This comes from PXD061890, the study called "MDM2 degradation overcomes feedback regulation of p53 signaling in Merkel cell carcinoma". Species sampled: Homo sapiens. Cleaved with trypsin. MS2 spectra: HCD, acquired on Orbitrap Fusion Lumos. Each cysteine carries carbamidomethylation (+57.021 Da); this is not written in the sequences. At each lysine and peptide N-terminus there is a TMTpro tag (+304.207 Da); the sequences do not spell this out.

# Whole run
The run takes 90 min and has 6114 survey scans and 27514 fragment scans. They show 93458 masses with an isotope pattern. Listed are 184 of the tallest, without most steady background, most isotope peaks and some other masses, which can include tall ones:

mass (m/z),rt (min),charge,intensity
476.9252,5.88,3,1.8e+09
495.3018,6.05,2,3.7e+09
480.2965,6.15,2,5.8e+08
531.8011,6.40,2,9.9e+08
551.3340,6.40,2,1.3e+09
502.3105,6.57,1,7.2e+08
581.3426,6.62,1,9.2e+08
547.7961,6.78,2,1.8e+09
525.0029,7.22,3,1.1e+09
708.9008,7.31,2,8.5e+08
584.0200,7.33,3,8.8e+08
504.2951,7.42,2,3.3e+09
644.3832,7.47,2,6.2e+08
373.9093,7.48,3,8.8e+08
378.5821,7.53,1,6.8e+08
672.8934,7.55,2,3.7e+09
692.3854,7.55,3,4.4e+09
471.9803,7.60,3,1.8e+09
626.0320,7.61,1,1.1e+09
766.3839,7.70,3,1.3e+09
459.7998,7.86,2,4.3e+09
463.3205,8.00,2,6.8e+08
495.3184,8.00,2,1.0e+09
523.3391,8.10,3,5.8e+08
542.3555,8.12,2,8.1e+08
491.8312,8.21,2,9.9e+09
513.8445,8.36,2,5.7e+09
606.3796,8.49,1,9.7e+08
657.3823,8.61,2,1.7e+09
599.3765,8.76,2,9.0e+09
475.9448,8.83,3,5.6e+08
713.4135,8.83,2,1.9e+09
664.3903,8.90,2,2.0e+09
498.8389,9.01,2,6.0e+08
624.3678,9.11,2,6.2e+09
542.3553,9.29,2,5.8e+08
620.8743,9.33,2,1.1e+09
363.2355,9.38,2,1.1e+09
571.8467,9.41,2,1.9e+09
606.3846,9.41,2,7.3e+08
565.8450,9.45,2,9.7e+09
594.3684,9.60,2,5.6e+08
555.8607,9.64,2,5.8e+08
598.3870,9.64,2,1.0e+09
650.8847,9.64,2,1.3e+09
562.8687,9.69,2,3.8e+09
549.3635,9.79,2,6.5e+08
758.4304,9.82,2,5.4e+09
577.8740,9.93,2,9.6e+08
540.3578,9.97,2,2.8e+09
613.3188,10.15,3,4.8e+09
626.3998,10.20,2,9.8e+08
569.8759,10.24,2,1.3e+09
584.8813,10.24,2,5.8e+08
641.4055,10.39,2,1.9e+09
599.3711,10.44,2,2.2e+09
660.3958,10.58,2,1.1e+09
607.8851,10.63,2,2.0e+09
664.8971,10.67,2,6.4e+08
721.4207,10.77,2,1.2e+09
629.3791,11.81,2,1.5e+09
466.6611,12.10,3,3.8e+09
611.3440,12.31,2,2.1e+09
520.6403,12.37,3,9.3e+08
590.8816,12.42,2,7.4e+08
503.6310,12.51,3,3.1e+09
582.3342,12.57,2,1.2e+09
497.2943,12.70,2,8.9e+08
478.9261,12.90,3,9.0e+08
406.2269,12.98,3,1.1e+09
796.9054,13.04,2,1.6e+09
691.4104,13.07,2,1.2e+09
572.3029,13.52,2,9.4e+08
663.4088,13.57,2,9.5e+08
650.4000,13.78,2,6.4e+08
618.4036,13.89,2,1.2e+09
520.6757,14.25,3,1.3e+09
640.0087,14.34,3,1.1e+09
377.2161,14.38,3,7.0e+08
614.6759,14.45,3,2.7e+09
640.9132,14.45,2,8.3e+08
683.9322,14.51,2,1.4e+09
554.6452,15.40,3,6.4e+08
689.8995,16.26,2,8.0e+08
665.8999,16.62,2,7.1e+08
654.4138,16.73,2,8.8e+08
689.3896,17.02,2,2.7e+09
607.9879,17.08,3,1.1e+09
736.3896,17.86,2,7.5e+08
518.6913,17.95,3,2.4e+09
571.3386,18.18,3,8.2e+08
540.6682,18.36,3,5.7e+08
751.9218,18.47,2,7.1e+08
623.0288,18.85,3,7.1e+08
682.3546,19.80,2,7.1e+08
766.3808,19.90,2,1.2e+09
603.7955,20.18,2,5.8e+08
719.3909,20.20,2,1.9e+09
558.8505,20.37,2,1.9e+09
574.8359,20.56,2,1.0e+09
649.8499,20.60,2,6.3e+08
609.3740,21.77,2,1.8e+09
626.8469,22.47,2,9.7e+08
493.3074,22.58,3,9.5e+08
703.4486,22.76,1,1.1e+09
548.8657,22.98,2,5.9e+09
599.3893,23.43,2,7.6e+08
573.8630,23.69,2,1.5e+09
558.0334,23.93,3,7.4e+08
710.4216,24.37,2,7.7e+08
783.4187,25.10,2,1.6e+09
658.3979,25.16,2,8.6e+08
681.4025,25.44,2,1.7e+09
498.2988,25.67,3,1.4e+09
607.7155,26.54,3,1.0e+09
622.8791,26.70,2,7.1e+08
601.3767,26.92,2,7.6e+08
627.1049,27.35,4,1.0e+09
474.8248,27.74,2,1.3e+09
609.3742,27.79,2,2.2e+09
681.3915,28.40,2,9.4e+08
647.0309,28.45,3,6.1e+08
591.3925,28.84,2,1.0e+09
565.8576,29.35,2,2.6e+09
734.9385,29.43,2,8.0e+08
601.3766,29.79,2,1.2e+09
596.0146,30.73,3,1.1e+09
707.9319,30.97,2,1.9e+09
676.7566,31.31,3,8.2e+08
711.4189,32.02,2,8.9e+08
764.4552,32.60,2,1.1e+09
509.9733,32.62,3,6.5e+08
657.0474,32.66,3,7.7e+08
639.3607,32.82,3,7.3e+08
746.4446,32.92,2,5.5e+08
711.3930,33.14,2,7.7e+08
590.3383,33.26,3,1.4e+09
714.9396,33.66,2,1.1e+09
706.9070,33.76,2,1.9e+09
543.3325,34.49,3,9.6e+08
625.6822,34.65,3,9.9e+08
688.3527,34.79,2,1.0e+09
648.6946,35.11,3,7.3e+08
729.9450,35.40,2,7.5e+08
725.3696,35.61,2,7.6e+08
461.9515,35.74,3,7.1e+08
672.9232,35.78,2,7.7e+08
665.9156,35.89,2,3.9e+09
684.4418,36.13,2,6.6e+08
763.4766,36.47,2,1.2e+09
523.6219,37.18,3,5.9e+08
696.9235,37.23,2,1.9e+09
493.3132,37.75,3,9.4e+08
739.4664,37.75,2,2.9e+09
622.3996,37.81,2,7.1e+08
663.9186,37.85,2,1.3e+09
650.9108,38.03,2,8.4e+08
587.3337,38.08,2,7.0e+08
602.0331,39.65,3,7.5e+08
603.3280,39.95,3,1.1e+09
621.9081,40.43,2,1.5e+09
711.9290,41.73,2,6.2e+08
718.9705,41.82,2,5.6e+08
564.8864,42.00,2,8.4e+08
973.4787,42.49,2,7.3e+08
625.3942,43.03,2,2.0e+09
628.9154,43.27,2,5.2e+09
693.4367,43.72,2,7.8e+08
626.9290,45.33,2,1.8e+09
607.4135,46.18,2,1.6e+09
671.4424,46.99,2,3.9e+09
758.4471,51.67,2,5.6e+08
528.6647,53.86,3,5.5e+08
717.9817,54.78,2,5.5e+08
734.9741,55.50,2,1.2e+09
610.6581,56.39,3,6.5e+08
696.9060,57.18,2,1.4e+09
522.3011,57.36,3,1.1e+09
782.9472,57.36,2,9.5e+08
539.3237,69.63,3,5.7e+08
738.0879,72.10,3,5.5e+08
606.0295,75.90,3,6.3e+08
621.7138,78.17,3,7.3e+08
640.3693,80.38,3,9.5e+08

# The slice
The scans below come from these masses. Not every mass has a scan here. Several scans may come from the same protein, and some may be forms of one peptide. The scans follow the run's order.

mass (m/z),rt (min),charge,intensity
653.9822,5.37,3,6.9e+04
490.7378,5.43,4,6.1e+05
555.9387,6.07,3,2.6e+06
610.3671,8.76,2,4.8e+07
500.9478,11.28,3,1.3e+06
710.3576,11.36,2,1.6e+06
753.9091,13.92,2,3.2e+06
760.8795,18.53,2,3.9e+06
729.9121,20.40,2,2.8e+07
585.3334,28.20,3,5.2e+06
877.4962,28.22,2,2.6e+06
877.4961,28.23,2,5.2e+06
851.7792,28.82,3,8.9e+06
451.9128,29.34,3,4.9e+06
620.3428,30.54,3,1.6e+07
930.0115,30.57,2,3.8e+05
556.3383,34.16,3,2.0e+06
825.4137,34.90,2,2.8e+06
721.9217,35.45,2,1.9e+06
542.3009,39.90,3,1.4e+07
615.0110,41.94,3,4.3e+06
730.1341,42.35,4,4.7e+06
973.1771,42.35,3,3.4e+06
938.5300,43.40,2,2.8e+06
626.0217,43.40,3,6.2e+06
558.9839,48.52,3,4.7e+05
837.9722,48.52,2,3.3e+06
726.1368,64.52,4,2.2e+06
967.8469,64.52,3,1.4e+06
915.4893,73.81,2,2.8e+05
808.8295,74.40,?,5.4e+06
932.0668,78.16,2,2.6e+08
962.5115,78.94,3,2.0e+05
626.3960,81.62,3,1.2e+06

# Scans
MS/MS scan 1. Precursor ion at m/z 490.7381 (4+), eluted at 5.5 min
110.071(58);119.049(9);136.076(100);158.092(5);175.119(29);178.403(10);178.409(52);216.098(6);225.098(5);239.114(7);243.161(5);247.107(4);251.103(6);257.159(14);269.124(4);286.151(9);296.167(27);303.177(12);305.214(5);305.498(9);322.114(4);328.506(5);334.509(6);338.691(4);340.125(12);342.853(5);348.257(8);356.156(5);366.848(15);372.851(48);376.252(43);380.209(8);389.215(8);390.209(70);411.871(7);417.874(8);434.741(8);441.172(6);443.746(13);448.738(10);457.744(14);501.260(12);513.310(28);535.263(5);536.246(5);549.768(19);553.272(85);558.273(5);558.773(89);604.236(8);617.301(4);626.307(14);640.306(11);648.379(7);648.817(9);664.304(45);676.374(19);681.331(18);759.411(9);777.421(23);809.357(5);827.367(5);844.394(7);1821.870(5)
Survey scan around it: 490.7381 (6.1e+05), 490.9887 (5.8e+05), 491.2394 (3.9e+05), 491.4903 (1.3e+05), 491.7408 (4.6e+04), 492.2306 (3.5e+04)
Candidates, best first:
  AHYTHSDYQYSQR (confident)
Protein: Plakophilin-2 (PKP2, Q99959)
Peak identities: y1 +R 175.12, y2 +Q 303.18, y3 +S 390.21, y4 +Y 553.27, y5 +Q 681.33, y6 +Y 844.39, b1 +A 376.25, b2 +H 513.31, b2^2+ 257.16, b3 +Y 676.37, b3^2+ 338.69, b4 +T 777.42, b4^2+ 389.22, b5^2+ +H 457.74, b5^3+ 305.50, b6^2+ +S 501.26, b6^3+ 334.51, b7^2+ +D 558.77, b7^3+ 372.85, b8^2+ +Y 640.31, y1-NH3 158.09, y2-NH3 286.15, y4-H2O 535.26, y4-NH3 536.25, y5-NH3 664.30, y6-NH3 827.37, b4-H2O 759.41, b4-H2O^2+ 380.21, b5-H2O^2+ 448.74, b7-H2O^2+ 549.77, a1 348.26, a3 648.38, internal-SQ 216.10, internal-HS 225.10, internal-TH 239.11, internal-YS 251.10, internal-HSD-H2O 322.11, internal-HSD 340.13, internal-THSD 441.17, H immonium 110.07, Y immonium 136.08, tag ion 305.21

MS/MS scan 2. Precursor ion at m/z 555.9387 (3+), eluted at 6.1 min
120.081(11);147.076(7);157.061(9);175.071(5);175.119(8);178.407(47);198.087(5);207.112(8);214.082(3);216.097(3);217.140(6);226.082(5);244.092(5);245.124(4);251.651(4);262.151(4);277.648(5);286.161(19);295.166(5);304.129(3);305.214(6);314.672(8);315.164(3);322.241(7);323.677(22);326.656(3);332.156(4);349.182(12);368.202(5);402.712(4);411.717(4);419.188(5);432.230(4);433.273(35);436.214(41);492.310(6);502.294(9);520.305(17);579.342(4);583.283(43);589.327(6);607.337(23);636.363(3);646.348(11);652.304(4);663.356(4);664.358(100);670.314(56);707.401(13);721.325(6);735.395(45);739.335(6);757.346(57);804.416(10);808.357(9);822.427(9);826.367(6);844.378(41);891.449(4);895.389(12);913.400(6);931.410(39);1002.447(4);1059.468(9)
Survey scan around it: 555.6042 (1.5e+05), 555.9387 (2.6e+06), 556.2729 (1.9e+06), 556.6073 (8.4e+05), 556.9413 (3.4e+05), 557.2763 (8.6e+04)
Candidates, best first:
  QSSGASSSSFSSSR (confident)
Protein: ATP-dependent RNA helicase DDX3X (DDX3X, O00571)
Peak identities: y1 +R 175.12, y2 +S 262.15, y3 +S 349.18, y4 +S 436.21, y5 +F 583.28, y6 +S 670.31, y7 +S 757.35, y8 +S 844.38, y9 +S 931.41, y10 +A 1002.45, y11 +G 1059.47, b1 +Q 433.27, b2 +S 520.31, b3 +S 607.34, b4 +G 664.36, b5 +A 735.40, b6 +S 822.43, y2-NH3 245.12, y3-NH3 332.16, y4-NH3 419.19, y6-H2O 652.30, y6-H2O^2+ 326.66, y7-H2O 739.34, y8-H2O 826.37, y9-H2O 913.40, b2-H2O 502.29, b3-H2O 589.33, b4-H2O 646.35, b6-H2O 804.42, b7-H2O 891.45, a2 492.31, a3 579.34, a4 636.36, a5 707.40, internal-SS-CO 147.08, internal-SS-H2O 157.06, internal-SS 175.07, internal-SGA-H2O 198.09, internal-SGA 216.10, F immonium 120.08, tag ion 305.21

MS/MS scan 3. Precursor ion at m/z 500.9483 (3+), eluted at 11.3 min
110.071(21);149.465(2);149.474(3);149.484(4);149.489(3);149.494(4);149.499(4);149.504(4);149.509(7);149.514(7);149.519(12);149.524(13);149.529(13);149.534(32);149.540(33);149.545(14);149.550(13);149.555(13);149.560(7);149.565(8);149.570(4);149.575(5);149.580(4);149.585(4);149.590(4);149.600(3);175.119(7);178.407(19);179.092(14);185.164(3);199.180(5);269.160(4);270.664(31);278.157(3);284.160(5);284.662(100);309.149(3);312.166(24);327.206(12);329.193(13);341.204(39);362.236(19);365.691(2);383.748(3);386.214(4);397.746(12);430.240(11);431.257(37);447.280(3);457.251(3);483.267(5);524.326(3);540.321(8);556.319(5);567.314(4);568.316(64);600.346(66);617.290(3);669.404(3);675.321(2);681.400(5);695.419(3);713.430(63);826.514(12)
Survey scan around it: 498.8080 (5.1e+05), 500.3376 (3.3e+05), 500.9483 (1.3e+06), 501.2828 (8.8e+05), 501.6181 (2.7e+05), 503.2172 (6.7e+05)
Candidates, best first:
  GCH[+15.9949]LLVATPGR (fairly confident)
Protein: ATP-dependent RNA helicase DDX3X (DDX3X, O00571) (or a close relative)
Peak identities: y1 +R 175.12, y3 +PG 329.19, y4 +T 430.24, y6 +VA 600.35, y7 +L 713.43, y8 +L 826.51, b1 +G 362.24, b3 +CH[+15.9949] 675.32, y3-NH3 312.17, y5-H2O 483.27, y7-H2O 695.42, H immonium 110.07

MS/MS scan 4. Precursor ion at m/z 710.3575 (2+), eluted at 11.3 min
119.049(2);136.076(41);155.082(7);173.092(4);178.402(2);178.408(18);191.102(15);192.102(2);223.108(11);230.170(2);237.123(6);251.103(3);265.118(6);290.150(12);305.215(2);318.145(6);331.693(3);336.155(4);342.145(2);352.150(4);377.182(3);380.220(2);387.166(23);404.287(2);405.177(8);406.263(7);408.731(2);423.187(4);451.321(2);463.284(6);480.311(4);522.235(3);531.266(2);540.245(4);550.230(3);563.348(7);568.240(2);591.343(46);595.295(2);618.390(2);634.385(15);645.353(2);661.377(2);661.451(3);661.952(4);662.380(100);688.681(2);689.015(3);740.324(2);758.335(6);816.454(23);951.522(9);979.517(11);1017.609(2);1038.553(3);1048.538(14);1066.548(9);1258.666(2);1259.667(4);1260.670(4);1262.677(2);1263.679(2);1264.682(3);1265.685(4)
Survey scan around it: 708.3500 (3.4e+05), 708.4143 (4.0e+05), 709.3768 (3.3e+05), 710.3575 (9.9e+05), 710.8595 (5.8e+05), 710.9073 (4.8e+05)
Candidates, best first:
  TGQAPGYSYTA (confident)
Protein: Cytochrome c (CYCS, P99999)
Peak identities: y2 +TA 191.10, y7 758.34, b1 +T 406.26, b2 +G 463.28, b3 +Q 591.34, b4 +A 662.38, b6 +PG 816.45, b7 +Y 979.52, b8 +S 1066.55, y2-H2O 173.09, y3-H2O 336.16, y4-H2O 423.19, y7-H2O 740.32, b4-NH3 645.35, b8-H2O 1048.54, a3 563.35, a4 634.39, a7 951.52, a8 1038.55, internal-PG 155.08, internal-YS-CO 223.11, internal-YT-CO 237.12, internal-YS 251.10, internal-YT 265.12, internal-PGY 318.15, internal-SYT 352.15, internal-PGYS 405.18, internal-PGYSY 568.24, Y immonium 136.08, tag ion 305.22

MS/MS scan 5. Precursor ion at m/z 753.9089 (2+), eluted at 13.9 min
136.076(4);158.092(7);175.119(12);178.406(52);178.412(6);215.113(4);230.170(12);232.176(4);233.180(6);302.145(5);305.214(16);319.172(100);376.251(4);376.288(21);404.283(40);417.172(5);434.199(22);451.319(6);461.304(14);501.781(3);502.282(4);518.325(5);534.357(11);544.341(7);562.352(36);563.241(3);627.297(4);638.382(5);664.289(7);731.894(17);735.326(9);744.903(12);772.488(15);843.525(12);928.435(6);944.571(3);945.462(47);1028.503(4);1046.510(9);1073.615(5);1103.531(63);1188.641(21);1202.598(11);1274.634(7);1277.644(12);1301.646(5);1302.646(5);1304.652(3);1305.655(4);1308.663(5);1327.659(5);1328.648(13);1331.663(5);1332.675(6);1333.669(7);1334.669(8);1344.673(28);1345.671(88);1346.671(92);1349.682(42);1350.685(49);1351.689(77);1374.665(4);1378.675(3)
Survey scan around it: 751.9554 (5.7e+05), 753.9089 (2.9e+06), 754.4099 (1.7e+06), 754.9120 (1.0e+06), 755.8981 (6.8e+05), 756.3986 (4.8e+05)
Candidates, best first:
  VGTPLATEDSGR (confident)
Protein: Lysine-specific demethylase 4B (KDM4B, O94953)
Peak identities: y1 +R 175.12, y3 +SG 319.17, y4 +D 434.20, y5 +E 563.24, y6 +T 664.29, y7 +A 735.33, y9 +PL 945.46, y10 +T 1046.51, y11 +G 1103.53, b1 +V 404.28, b2 +G 461.30, b3 +T 562.35, b5 +PL 772.49, b6 +A 843.53, b7 +T 944.57, b8 +E 1073.62, b9 +D 1188.64, y1-NH3 158.09, y2-NH3 215.11, y3-NH3 302.15, y4-NH3 417.17, y9-NH3 928.44, y10-H2O 1028.50, b3-H2O 544.34, a1 376.29, a3 534.36, prec-H2O^2+ 744.90, internal-PLATED 627.30, tag ion 305.21

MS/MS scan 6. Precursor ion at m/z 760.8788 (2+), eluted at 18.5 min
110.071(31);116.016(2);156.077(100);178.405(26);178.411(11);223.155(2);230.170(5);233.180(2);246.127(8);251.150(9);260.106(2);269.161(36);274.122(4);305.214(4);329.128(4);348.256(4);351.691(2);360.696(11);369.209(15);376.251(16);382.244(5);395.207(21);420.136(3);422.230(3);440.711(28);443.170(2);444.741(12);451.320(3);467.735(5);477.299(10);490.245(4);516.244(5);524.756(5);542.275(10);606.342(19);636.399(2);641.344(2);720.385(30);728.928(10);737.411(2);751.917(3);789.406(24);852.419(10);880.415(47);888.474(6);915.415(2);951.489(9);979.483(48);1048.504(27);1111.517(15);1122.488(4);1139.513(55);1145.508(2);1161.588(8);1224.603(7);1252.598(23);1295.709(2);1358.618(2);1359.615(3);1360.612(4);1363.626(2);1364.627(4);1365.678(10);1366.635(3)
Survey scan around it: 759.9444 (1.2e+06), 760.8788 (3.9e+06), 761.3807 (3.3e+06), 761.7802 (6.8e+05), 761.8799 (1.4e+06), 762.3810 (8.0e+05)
Candidates, best first:
  ATENCVCILH (confident)
Protein: Plakophilin-2 (PKP2, Q99959)
Peak identities: y1 +H 156.08, y2 +L 269.16, y3 +I 382.24, y4 +C 542.28, y5 +V 641.34, y7 +NC 915.42, y9 +TE 1145.51, b1 +A 376.25, b2 +T 477.30, b3 +E 606.34, b4 +N 720.39, b5 +C 880.42, b6 +V 979.48, b7 +C 1139.51, b8 +I 1252.60, b9 +L 1365.68, y2-H2O 251.15, b7-NH3 1122.49, a1 348.26, a5 852.42, a6 951.49, a7 1111.52, a8 1224.60, internal-CI-CO 246.13, internal-CV 260.11, internal-CI 274.12, internal-CVC 420.14, H immonium 110.07, tag ion 305.21

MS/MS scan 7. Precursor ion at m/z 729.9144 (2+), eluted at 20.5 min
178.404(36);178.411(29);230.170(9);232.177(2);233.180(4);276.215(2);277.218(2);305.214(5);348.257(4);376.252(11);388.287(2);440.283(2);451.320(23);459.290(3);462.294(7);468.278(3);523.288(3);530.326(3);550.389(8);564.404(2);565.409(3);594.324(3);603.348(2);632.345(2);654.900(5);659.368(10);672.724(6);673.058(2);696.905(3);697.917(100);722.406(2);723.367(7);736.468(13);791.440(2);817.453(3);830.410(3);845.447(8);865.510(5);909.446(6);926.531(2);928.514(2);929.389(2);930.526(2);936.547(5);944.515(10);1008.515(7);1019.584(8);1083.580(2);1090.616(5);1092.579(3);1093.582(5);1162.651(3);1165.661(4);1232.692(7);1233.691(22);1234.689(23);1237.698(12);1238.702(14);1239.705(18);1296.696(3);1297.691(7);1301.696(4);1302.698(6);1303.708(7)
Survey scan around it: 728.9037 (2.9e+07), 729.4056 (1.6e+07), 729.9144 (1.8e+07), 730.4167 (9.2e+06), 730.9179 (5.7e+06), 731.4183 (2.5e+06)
Candidates, best first:
  AM[+15.9949]AEWVK (confident)
Protein: Splicing regulator SDE2 (SDE2, Q6IQ49)
Peak identities: y1 +K 451.32, y2 +V 550.39, y3 +W 736.47, y4 +E 865.51, y5 +A 936.55, y6 +M[+15.9949] 1083.58, b1 +A 376.25, b2 +M[+15.9949] 523.29, b3 +A 594.32, b4 +E 723.37, b5 +W 909.45, b6 +V 1008.52, y6-CH4SO 1019.58, b2-CH4SO 459.29, b3-CH4SO 530.33, b4-CH4SO 659.37, b5-CH4SO 845.45, b6-CH4SO 944.52, a1 348.26, prec-CH4SO^2+ 697.92, tag ion 305.21

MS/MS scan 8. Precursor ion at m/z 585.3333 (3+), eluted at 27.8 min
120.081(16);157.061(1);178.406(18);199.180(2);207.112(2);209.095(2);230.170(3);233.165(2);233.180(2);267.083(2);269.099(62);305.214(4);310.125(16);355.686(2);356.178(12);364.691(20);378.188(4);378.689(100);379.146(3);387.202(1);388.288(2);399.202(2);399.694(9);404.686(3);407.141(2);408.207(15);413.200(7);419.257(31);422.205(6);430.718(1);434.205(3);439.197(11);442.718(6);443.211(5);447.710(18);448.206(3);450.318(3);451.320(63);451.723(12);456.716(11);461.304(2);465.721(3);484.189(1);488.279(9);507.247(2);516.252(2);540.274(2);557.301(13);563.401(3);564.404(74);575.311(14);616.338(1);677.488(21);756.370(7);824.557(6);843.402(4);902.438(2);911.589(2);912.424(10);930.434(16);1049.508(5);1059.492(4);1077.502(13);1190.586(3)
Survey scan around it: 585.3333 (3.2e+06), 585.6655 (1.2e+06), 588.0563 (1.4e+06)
Candidates, best first:
  VHCNDFLIK (fairly confident)
Protein: Calicin (CCIN, Q13939)
Peak identities: y1 +K 451.32, y2 +I 564.40, y3 +L 677.49, y4 +F 824.56, b4^2+ 408.21, b5 +D 930.43, b5^2+ 465.72, b6 +F 1077.50, b7 +L 1190.59, b4-H2O^2+ 399.20, b4-NH3^2+ 399.69, b5-H2O 912.42, b5-H2O^2+ 456.72, b6-H2O 1059.49, a5 902.44, a6 1049.51, F immonium 120.08, tag ion 305.21

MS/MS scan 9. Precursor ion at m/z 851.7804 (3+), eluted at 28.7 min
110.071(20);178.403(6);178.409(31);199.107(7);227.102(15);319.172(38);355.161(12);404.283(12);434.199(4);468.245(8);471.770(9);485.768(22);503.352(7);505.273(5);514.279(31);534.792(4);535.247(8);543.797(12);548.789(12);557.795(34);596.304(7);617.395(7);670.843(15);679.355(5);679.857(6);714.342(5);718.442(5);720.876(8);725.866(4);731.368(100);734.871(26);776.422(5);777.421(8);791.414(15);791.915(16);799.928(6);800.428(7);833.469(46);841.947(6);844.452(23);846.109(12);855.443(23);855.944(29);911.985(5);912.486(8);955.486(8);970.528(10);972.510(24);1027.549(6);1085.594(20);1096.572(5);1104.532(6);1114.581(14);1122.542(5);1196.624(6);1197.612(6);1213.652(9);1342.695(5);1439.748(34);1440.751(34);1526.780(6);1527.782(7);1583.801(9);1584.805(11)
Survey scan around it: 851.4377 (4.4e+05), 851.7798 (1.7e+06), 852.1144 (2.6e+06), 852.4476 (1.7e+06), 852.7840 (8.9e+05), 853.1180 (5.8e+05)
Candidates, best first:
  VVNTDHGSPEQLQIPVTDSGR (confident)
Protein: Splicing regulator SDE2 (SDE2, Q6IQ49)
Peak identities: y3 +SGR 319.17, y4 +D 434.20, y5 +T 535.25, y7 +PV 731.37, y8 +I 844.45, y9 +Q 972.51, y10 +L 1085.59, y11 +Q 1213.65, y12 +E 1342.70, y13 +P 1439.75, y14 +S 1526.78, y15 +G 1583.80, b1 +V 404.28, b2 +V 503.35, b3 +N 617.40, b4 +T 718.44, b5 +D 833.47, b6 +H 970.53, b6^2+ 485.77, b7 +G 1027.55, b7^2+ 514.28, b8 +S 1114.58, b8^2+ 557.80, b10^2+ +PE 670.84, b11^2+ +Q 734.87, b12^2+ +L 791.41, b13^2+ +Q 855.44, b14^2+ +I 911.99, y7-NH3 714.34, y9-NH3 955.49, y10-NH3^2+ 534.79, y11-NH3 1196.62, b7-H2O^2+ 505.27, b8-H2O 1096.57, b8-H2O^2+ 548.79, b11-H2O^2+ 725.87, prec-NH3^3+ 846.11, internal-PE-CO 199.11, internal-PE 227.10, internal-PEQ 355.16, internal-PEQL 468.25, internal-PEQLQ 596.30, H immonium 110.07, b12^2+ isotope 791.92, b13^2+ isotope 855.94, b14^2+ isotope 912.49, y13 isotope 1440.75, y14 isotope 1527.78, y15 isotope 1584.81

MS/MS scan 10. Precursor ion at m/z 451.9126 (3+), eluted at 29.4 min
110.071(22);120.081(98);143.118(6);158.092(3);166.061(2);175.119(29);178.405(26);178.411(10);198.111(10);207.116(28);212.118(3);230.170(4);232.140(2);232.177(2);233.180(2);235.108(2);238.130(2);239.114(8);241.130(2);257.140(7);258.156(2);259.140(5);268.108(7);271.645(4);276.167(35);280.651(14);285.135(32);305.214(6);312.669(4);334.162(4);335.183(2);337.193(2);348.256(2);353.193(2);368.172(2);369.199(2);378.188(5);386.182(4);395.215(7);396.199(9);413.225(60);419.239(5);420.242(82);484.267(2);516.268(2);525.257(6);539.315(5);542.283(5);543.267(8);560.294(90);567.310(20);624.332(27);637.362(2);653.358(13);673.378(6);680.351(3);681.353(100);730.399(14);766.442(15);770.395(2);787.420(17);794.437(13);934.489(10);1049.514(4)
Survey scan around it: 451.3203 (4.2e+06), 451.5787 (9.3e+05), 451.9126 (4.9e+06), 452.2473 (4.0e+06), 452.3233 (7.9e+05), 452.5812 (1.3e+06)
Candidates, best first:
  DFGGIFHTR (confident)
Protein: Protease-associated domain-containing protein 1 (PRADC1, Q9BSG0)
Peak identities: y1 +R 175.12, y2 +T 276.17, y3 +H 413.23, y3^2+ 207.12, y4 +F 560.29, y4^2+ 280.65, y5 +I 673.38, y5^2+ 337.19, y6 +G 730.40, y7 +G 787.42, y8 +F 934.49, b1 +D 420.24, b2 +F 567.31, b3 +G 624.33, b4 +G 681.35, b5 +I 794.44, y1-NH3 158.09, y2-H2O 258.16, y2-NH3 259.14, y3-H2O 395.22, y3-NH3 396.20, y3-H2O^2+ 198.11, y4-H2O 542.28, y4-NH3 543.27, y4-H2O^2+ 271.65, y7-NH3 770.40, a2 539.32, a4 653.36, a5 766.44, internal-HT 239.11, internal-FH-CO 257.14, internal-FH 285.14, internal-FHT-H2O 368.17, internal-FHT 386.18, H immonium 110.07, F immonium 120.08, tag ion 305.21

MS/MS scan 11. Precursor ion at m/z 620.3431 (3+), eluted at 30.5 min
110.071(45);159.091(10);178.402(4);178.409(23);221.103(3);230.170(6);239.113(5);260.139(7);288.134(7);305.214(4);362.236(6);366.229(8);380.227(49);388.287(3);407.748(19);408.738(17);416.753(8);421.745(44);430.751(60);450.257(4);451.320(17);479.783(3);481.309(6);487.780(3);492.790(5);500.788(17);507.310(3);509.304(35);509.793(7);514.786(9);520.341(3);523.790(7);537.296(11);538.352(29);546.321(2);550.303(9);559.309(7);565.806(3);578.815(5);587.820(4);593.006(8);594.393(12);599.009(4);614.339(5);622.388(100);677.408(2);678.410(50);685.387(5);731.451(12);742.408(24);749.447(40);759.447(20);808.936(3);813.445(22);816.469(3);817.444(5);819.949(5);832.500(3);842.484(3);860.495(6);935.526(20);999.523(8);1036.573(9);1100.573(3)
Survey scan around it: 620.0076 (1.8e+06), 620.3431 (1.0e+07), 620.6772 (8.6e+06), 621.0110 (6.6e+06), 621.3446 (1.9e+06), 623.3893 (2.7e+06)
Candidates, best first:
  GFLHTWAGM[+15.9949]SK (confident)
Protein: WD repeat-containing protein 76 (WDR76, Q9H967)
Peak identities: y1 +K 451.32, y2 +S 538.35, y3 +M[+15.9949] 685.39, y4 +G 742.41, y5 +A 813.45, y6 +W 999.52, y7 +T 1100.57, b1 +G 362.24, b2 +F 509.30, b3 +L 622.39, b4 +H 759.45, b4^2+ 380.23, b5 +T 860.50, b5^2+ 430.75, b6^2+ +W 523.79, b7^2+ +A 559.31, b8^2+ +G 587.82, y2-H2O 520.34, y4-CH4SO 678.41, y5-CH4SO 749.45, y6-CH4SO 935.53, y7-CH4SO 1036.57, b5-H2O 842.48, b5-H2O^2+ 421.75, b6-H2O^2+ 514.79, b7-H2O^2+ 550.30, b8-H2O^2+ 578.82, a2 481.31, a3 594.39, a4 731.45, a5 832.50, prec-CH4SO^3+ 599.01, prec-H2O^3+ 614.34, internal-HT-H2O 221.10, internal-HT 239.11, internal-TW-CO 260.14, internal-TW 288.13, H immonium 110.07, W immonium 159.09, tag ion 305.21

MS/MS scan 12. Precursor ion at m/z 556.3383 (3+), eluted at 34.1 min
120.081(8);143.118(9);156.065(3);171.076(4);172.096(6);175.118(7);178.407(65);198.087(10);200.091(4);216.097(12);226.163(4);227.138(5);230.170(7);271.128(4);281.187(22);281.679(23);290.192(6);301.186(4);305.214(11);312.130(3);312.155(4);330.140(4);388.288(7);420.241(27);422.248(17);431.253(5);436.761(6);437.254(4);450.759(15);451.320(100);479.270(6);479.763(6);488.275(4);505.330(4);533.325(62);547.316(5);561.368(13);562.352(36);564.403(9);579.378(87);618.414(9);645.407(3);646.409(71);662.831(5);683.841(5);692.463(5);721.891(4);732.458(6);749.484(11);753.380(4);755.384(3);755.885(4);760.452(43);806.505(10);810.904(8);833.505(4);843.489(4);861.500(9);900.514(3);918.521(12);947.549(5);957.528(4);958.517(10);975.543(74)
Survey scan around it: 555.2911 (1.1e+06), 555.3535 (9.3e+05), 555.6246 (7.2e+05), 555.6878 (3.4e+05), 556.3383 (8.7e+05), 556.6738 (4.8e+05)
Candidates, best first:
  DLLNTGGIQK (confident)
Protein: Plakophilin-2 (PKP2, Q99959)
Peak identities: y1 +K 451.32, y1^2+ 226.16, y2 +Q 579.38, y2^2+ 290.19, y3 +I 692.46, y4 +G 749.48, y5 +G 806.51, b1 +D 420.24, b2 +L 533.33, b3 +L 646.41, b4 +N 760.45, b5 +T 861.50, b6 +G 918.52, b7 +G 975.54, y2-H2O 561.37, y2-NH3 562.35, y2-NH3^2+ 281.68, y4-NH3 732.46, b5-H2O 843.49, b6-H2O 900.51, b7-H2O 957.53, b7-NH3 958.52, a2 505.33, a3 618.41, a5 833.51, a7 947.55, internal-NT-H2O 198.09, internal-NT 216.10, internal-NTGG 330.14, tag ion 305.21

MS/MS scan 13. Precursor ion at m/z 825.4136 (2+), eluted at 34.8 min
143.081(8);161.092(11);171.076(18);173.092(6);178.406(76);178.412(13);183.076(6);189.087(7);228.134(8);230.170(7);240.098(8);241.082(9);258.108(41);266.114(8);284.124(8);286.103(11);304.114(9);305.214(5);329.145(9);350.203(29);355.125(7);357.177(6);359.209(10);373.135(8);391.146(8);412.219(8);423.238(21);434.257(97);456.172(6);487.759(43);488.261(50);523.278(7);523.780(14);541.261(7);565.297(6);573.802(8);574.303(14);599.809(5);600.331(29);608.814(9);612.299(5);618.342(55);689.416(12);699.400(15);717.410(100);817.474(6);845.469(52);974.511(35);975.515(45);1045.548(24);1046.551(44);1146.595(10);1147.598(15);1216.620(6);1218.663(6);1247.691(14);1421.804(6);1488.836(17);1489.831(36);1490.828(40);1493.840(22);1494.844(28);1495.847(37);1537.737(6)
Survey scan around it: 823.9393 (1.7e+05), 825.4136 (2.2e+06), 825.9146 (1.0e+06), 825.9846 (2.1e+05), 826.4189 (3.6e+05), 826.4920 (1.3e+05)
Candidates, best first: unidentified

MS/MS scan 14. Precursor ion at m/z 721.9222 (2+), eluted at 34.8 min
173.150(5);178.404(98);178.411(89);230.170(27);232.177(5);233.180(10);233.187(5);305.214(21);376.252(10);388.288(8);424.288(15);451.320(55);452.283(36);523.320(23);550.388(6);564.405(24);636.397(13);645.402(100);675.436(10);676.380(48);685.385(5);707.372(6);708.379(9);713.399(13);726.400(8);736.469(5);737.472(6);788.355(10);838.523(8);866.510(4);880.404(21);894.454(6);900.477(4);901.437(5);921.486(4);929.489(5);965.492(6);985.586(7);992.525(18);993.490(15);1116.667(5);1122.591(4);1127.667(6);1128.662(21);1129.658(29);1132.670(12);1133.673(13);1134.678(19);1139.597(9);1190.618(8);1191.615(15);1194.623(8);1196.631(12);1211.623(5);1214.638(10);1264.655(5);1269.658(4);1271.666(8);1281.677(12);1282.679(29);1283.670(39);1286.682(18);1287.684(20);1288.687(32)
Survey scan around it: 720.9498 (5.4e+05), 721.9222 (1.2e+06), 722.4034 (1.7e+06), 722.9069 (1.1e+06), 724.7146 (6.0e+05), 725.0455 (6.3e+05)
Against scan 7, the neutral mass is about 15.98 Da lighter. The peaks in common include that scan's b1, y1, y2 and y3. Shifted by that mass: that scan's b4 to 707.37, b6 to 992.53.
Candidates, best first:
  AMAEWVK (fairly confident)
Protein: Splicing regulator SDE2 (SDE2, Q6IQ49)
Peak identities: y1 +K 451.32, y2 +V 550.39, y3 +W 736.47, b1 +A 376.25, b4 +MAE 707.37, b6 +WV 992.53, tag ion 305.21

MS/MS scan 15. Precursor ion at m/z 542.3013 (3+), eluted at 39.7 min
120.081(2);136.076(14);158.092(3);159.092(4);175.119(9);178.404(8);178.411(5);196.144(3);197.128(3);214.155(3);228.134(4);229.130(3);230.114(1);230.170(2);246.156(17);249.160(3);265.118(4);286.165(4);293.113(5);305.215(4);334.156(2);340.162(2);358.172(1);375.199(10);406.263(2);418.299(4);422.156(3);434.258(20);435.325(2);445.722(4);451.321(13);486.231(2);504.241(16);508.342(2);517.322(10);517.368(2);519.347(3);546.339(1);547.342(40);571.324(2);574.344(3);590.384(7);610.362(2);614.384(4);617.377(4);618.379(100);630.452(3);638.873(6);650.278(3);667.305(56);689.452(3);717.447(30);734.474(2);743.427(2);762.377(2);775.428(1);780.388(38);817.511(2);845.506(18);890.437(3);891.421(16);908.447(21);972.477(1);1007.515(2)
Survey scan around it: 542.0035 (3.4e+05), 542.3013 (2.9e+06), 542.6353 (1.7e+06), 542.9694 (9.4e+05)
Candidates, best first:
  ELAVQIYEEAR (confident)
Protein: ATP-dependent RNA helicase DDX3X (DDX3X, O00571) (or a close relative)
Peak identities: y1 +R 175.12, y2 +A 246.16, y3 +E 375.20, y4 +E 504.24, y5 +Y 667.31, y5^2+ 334.16, y6 +I 780.39, y7 +Q 908.45, y8 +V 1007.52, b1 +E 434.26, b2 +L 547.34, b3 +A 618.38, b4 +V 717.45, b5 +Q 845.51, y1-NH3 158.09, y2-NH3 229.13, y3-NH3 358.17, y4-H2O 486.23, y5-NH3 650.28, y6-H2O 762.38, y7-H2O 890.44, y7-NH3 891.42, y7-H2O^2+ 445.72, a1 406.26, a2 519.35, a3 590.38, a4 689.45, a5 817.51, internal-VQ 228.13, internal-YE-CO 265.12, internal-YE 293.11, internal-YEE 422.16, Y immonium 136.08, tag ion 305.22

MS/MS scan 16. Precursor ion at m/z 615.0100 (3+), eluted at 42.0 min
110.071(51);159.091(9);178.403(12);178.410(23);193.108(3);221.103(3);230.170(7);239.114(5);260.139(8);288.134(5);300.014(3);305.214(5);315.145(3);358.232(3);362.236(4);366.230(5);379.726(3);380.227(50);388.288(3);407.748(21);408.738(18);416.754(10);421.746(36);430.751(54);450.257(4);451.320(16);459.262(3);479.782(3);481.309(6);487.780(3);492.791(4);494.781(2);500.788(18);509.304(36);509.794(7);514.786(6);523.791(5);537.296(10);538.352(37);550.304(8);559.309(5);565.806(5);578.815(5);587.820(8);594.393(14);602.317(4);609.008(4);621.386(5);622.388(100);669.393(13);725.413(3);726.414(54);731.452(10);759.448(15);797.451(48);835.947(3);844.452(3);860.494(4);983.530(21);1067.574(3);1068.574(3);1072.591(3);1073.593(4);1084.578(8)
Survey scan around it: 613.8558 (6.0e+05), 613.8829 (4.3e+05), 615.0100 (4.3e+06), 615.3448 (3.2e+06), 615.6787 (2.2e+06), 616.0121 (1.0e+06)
Compared with scan 11, this peptide measures about 16.00 Da lighter. Recurring here: that scan's b4^2+, b5, b5^2+, b6^2+, b7^2+, b8^2+, y1 and y2. Shifted by that mass: scan 11's y3 to 669.39, y4 to 726.41, y5 to 797.45, y6 to 983.53, y7 to 1084.58.
Candidates, best first:
  GFLHTWAGMSK (confident)
Protein: WD repeat-containing protein 76 (WDR76, Q9H967)
Peak identities: y1 +K 451.32, y2 +S 538.35, y3 +M 669.39, y4 +G 726.41, y5 +A 797.45, y6 +W 983.53, y7 +T 1084.58, b1 +G 362.24, b2 +F 509.30, b3 +L 622.39, b4 +H 759.45, b4^2+ 380.23, b5 +T 860.49, b5^2+ 430.75, b6^2+ +W 523.79, b7^2+ +A 559.31, b8^2+ +G 587.82, y8-H2O^2+ 602.32, b5-H2O^2+ 421.75, b6-H2O^2+ 514.79, b7-H2O^2+ 550.30, b8-H2O^2+ 578.82, a2 481.31, a3 594.39, a4 731.45, prec-H2O^3+ 609.01, internal-HT-H2O 221.10, internal-HT 239.11, internal-TW-CO 260.14, internal-TW 288.13, internal-WAG 315.15, H immonium 110.07, W immonium 159.09, tag ion 305.21

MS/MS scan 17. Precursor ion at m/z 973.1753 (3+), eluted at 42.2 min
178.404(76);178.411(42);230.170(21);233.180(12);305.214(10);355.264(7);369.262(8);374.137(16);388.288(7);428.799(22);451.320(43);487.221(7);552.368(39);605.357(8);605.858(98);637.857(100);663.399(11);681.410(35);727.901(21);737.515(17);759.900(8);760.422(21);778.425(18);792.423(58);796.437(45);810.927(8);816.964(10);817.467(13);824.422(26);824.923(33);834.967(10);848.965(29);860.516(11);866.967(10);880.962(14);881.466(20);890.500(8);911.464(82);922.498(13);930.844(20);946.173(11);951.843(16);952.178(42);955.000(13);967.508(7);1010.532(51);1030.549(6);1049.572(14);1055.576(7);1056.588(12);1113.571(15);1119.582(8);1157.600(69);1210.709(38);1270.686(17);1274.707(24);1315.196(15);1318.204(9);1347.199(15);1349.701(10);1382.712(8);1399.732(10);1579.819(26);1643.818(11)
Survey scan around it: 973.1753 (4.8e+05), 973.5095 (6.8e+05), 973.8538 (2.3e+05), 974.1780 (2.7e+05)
Candidates, best first:
  KFM[+15.9949]QDPM[+15.9949]EIFVDDETK (confident)
Protein: Spliceosome RNA helicase DDX39B (DDX39B, Q13838)
Peak identities: y1 +K 451.32, y2 +T 552.37, y3 +E 681.41, y4 +D 796.44, y5 +D 911.46, y6 +V 1010.53, y7 +F 1157.60, y8 +I 1270.69, y9 +E 1399.73, y11 +PM[+15.9949] 1643.82, b1 +K 737.52, b1^2+ 369.26, b5 1274.71, b5^2+ 637.86, b7^2+ +PM[+15.9949] 759.90, b8^2+ +E 824.42, b9^2+ +I 880.96, y3-H2O 663.40, y4-H2O 778.43, y9-NH3 1382.71, y11-CH4SO 1579.82, b5-CH4SO 1210.71, prec-CH4SO^3+ 951.84, prec-NH3^3+ 967.51, internal-PM[+15.9949]E 374.14, internal-PM[+15.9949]EI 487.22, tag ion 305.21, b8^2+ isotope 824.92, b9^2+ isotope 881.47, prec-CH4SO^3+ isotope 952.18

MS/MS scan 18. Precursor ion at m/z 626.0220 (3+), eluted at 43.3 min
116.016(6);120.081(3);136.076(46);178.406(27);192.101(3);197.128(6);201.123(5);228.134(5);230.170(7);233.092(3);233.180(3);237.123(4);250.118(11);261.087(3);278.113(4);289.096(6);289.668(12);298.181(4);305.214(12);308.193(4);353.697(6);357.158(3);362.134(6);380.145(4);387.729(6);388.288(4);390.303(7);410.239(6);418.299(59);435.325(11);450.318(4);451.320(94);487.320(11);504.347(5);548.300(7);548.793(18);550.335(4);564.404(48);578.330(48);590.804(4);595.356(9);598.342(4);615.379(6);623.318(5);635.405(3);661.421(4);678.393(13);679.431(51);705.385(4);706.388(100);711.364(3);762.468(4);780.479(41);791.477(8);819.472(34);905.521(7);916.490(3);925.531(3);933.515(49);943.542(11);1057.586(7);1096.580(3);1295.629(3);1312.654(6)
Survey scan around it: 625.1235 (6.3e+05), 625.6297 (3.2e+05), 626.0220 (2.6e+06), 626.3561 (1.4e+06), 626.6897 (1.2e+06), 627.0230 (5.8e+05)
Candidates, best first:
  LCQLNYTDIK (confident)
Protein: NAD-capped RNA hydrolase NUDT12 (NUDT12, Q9BQG2)
Peak identities: y1 +K 451.32, y2 +I 564.40, y3 +D 679.43, y4 +T 780.48, y5 +Y 943.54, y6 +N 1057.59, b1 +L 418.30, b2 +C 578.33, b3 +Q 706.39, b4 +L 819.47, b5 +N 933.52, b6 +Y 1096.58, b8 +TD 1312.65, y3-H2O 661.42, y4-H2O 762.47, y5-H2O 925.53, b5-NH3 916.49, b8-NH3 1295.63, a1 390.30, a2 550.34, a3 678.39, a4 791.48, a5 905.52, internal-LN 228.13, internal-NY-CO 250.12, internal-NY 278.11, internal-CQ 289.10, internal-YTD-H2O 362.13, internal-YTD 380.15, Y immonium 136.08, tag ion 305.21

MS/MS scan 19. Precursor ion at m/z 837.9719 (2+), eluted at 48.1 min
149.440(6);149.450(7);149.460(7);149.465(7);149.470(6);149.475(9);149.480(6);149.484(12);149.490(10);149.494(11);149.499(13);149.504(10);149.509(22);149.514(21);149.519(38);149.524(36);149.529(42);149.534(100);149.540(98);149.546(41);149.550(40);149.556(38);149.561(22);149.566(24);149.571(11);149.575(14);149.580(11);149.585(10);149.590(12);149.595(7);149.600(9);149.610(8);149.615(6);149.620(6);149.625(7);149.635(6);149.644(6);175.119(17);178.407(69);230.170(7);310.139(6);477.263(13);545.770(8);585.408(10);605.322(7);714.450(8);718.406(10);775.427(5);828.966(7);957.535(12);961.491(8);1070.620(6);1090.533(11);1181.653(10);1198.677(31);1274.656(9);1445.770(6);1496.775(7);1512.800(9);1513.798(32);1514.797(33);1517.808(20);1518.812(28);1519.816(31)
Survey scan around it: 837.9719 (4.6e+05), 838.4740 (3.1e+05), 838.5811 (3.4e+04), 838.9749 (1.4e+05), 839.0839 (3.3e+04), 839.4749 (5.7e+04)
Candidates, best first:
  GDQLGGEELALLR (fairly confident)
Protein: Tumor necrosis factor alpha-induced protein 8-like protein 1 (TNFAIP8L1, Q8WVP5)
Peak identities: y1 +R 175.12, y5 585.41, y6 +E 714.45, y9 +GGE 957.54, y10 +L 1070.62, y11 +Q 1198.68, b2 +GD 477.26, b3 +Q 605.32, b4 +L 718.41, b5 +G 775.43, b7 +GE 961.49, b8 +E 1090.53, b10 +LA 1274.66, y11-NH3 1181.65, prec-H2O^2+ 828.97

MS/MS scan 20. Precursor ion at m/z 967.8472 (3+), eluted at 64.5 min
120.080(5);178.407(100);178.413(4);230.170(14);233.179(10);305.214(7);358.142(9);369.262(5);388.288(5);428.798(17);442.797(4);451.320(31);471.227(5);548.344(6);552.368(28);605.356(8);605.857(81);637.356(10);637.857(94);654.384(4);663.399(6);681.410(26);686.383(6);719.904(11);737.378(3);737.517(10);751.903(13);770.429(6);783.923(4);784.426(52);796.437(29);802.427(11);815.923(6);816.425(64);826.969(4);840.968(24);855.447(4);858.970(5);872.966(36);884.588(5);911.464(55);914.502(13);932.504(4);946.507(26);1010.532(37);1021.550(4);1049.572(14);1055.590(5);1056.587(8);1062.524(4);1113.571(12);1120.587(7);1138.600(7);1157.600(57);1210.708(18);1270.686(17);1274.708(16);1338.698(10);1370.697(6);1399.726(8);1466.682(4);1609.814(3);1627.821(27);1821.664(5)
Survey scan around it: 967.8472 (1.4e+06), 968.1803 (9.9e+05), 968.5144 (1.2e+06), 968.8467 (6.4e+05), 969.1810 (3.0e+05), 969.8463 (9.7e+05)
Compared with scan 17, this peptide measures about 15.98 Da lighter. Shared peaks include that scan's y2, y3, y4, y5, y6, y7, y8 and y9. Moved by the same mass, divided by the ion's charge: scan 17's b7^2+ to 751.90, b8^2+ to 816.43, b9^2+ to 872.97, y11 to 1627.82.
Candidates, best first:
  KFM[+15.9949]QDPMEIFVDDETK (confident)
Protein: Spliceosome RNA helicase DDX39B (DDX39B, Q13838)
Peak identities: y1 +K 451.32, y2 +T 552.37, y3 +E 681.41, y4 +D 796.44, y5 +D 911.46, y6 +V 1010.53, y7 +F 1157.60, y8 +I 1270.69, y9 +E 1399.73, y11 +PM 1627.82, b1 +K 737.52, b1^2+ 369.26, b2 +F 884.59, b2^2+ 442.80, b5 +M[+15.9949]QD 1274.71, b5^2+ 637.86, b6^2+ +P 686.38, b7^2+ +M 751.90, b8^2+ +E 816.43, b9^2+ +I 872.97, b10^2+ +F 946.51, y3-H2O 663.40, y11-H2O 1609.81, b5-CH4SO 1210.71, internal-PME 358.14, internal-PMEI 471.23, F immonium 120.08, tag ion 305.21

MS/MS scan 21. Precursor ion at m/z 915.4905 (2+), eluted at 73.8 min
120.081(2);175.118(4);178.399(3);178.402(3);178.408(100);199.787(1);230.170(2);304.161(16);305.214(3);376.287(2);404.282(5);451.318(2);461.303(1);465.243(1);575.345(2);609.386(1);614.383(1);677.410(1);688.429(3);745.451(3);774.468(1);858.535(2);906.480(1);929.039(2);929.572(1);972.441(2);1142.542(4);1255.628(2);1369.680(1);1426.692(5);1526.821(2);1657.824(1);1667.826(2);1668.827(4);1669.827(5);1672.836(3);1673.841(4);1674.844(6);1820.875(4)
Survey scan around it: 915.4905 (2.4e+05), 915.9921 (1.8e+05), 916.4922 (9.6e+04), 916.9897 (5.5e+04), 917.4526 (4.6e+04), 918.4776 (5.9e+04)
Candidates, best first:
  VGNLGLATSFFN[+0.9840]ER (confident)
Protein: ATP-dependent RNA helicase DDX3X (DDX3X, O00571)
Peak identities: y1 +R 175.12, y2 +E 304.16, y8 972.44, y10 +GL 1142.54, y11 +L 1255.63, y12 +N 1369.68, y13 +G 1426.69, b1 +V 404.28, b2 +G 461.30, b3 +N 575.35, b4 +L 688.43, b5 +G 745.45, b6 +L 858.54, b7 +A 929.57, b12 1526.82, a1 376.29, prec-H2O^2+ 906.48, F immonium 120.08, tag ion 305.21

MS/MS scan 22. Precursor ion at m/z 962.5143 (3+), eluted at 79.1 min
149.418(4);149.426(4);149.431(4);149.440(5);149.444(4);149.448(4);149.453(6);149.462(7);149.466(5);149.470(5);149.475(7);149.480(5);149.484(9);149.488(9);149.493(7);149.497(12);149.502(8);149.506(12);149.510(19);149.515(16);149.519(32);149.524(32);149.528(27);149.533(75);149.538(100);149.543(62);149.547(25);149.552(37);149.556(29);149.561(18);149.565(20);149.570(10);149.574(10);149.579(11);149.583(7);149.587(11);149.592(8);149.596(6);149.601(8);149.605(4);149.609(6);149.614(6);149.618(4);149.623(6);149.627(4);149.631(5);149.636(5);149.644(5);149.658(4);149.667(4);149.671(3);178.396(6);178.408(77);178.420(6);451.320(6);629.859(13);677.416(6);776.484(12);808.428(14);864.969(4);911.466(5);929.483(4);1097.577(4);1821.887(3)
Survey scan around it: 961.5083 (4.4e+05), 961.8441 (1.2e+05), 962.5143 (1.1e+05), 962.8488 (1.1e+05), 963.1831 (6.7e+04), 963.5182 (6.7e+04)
Compared with scan 20, this peptide measures about 16.00 Da lighter. The peaks in common include that scan's y1 and y5. Moved by the same mass, divided by the ion's charge: scan 20's b5^2+ to 629.86, b8^2+ to 808.43, b9^2+ to 864.97.
Candidates, best first:
  KFMQDPMEIFVDDETK (fairly confident)
Protein: Spliceosome RNA helicase DDX39B (DDX39B, Q13838)
Peak identities: y1 +K 451.32, y5 911.47, b5^2+ 629.86, b8^2+ +PME 808.43, b9^2+ +I 864.97

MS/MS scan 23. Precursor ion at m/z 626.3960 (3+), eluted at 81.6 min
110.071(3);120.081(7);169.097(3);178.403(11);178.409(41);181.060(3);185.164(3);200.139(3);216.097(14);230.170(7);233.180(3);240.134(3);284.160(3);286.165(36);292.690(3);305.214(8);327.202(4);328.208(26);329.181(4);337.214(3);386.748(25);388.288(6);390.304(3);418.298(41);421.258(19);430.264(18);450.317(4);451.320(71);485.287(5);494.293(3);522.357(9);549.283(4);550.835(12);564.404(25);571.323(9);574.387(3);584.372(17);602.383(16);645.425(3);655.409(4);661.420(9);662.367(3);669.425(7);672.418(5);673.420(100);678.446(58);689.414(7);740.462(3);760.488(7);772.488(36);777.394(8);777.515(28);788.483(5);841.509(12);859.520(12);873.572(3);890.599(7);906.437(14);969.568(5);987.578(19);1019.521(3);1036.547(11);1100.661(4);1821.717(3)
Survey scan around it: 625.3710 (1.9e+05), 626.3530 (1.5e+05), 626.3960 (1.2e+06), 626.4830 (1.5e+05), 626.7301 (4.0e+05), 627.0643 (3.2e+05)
Candidates, best first:
  LPSAVSQLVNLK (confident)
Protein: Volume-regulated anion channel subunit LRRC8B (LRRC8B, Q6P9F7)
Peak identities: y1 +K 451.32, y2 +L 564.40, y3 +N 678.45, y4 +V 777.52, y5 +L 890.60, b1 +L 418.30, b3 +PS 602.38, b4 +A 673.42, b5 +V 772.49, b6 +S 859.52, b7 +Q 987.58, b8 +L 1100.66, y3-NH3 661.42, y4-NH3 760.49, y5-NH3 873.57, b3-H2O 584.37, b4-H2O 655.41, b6-H2O 841.51, b7-H2O 969.57, a1 390.30, a3 574.39, a4 645.43, internal-SQ 216.10, internal-LVN 327.20, internal-SQL 329.18, tag ion 305.21

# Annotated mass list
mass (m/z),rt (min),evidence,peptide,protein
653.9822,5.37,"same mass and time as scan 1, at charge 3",AHYTHSDYQYSQR,PKP2
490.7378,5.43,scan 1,AHYTHSDYQYSQR,PKP2
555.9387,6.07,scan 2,QSSGASSSSFSSSR,DDX3X
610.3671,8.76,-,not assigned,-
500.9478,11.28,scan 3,GCH[+15.9949]LLVATPGR,DDX3X (or a close relative)
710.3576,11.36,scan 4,TGQAPGYSYTA,CYCS
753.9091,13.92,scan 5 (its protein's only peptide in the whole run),VGTPLATEDSGR,KDM4B (rests on one peptide)
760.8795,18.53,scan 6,ATENCVCILH,PKP2
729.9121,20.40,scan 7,AM[+15.9949]AEWVK,SDE2
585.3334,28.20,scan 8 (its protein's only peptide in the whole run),VHCNDFLIK,CCIN (rests on one peptide)
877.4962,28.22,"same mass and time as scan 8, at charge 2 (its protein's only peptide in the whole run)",VHCNDFLIK,CCIN (rests on one peptide)
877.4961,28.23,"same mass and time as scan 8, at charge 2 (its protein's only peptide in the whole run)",VHCNDFLIK,CCIN (rests on one peptide)
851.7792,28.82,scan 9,VVNTDHGSPEQLQIPVTDSGR,SDE2
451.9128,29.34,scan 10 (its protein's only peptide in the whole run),DFGGIFHTR,PRADC1 (rests on one peptide)
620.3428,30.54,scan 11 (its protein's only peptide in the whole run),GFLHTWAGM[+15.9949]SK,WDR76 (rests on one peptide)
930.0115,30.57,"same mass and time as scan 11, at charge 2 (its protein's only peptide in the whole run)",GFLHTWAGM[+15.9949]SK,WDR76 (rests on one peptide)
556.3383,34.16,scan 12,DLLNTGGIQK,PKP2
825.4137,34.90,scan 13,not assigned,-
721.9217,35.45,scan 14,AMAEWVK,SDE2
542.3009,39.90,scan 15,ELAVQIYEEAR,DDX3X (or a close relative)
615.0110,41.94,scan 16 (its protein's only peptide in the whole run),GFLHTWAGMSK,WDR76 (rests on one peptide)
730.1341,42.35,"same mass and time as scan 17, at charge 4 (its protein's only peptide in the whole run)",KFM[+15.9949]QDPM[+15.9949]EIFVDDETK,DDX39B (rests on one peptide)
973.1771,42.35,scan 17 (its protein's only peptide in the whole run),KFM[+15.9949]QDPM[+15.9949]EIFVDDETK,DDX39B (rests on one peptide)
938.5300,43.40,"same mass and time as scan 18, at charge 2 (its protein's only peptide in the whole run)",LCQLNYTDIK,NUDT12 (rests on one peptide)
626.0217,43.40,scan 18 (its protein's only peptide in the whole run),LCQLNYTDIK,NUDT12 (rests on one peptide)
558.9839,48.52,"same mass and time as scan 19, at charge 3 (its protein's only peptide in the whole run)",GDQLGGEELALLR,TNFAIP8L1 (rests on one peptide)
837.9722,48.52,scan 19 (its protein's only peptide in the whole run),GDQLGGEELALLR,TNFAIP8L1 (rests on one peptide)
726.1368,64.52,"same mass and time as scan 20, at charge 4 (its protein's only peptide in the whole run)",KFM[+15.9949]QDPMEIFVDDETK,DDX39B (rests on one peptide)
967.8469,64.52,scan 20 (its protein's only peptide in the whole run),KFM[+15.9949]QDPMEIFVDDETK,DDX39B (rests on one peptide)
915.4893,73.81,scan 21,VGNLGLATSFFN[+0.9840]ER,DDX3X
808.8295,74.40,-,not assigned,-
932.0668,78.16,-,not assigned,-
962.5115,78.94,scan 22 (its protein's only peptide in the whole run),KFMQDPMEIFVDDETK,DDX39B (rests on one peptide)
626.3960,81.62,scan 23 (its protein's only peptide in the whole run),LPSAVSQLVNLK,LRRC8B (rests on one peptide)

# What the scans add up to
- Scans 1, 6 and 12: 3 peptides of Plakophilin-2 (PKP2, Q99959). These scans cover residues 159-171, 603-612 and 812-821 of its 881 residues.
- Scans 2, 3, 15 and 21: 4 peptides of ATP-dependent RNA helicase DDX3X (DDX3X, O00571). These scans cover residues 277-287, 316-326, 535-548 and 604-617 of its 662 residues. 2 of the peptides could also come from a close relative.
- Scans 7, 9 and 14: 2 peptides of Splicing regulator SDE2 (SDE2, Q6IQ49). These scans cover residues 117-123 and 271-291 of its 451 residues.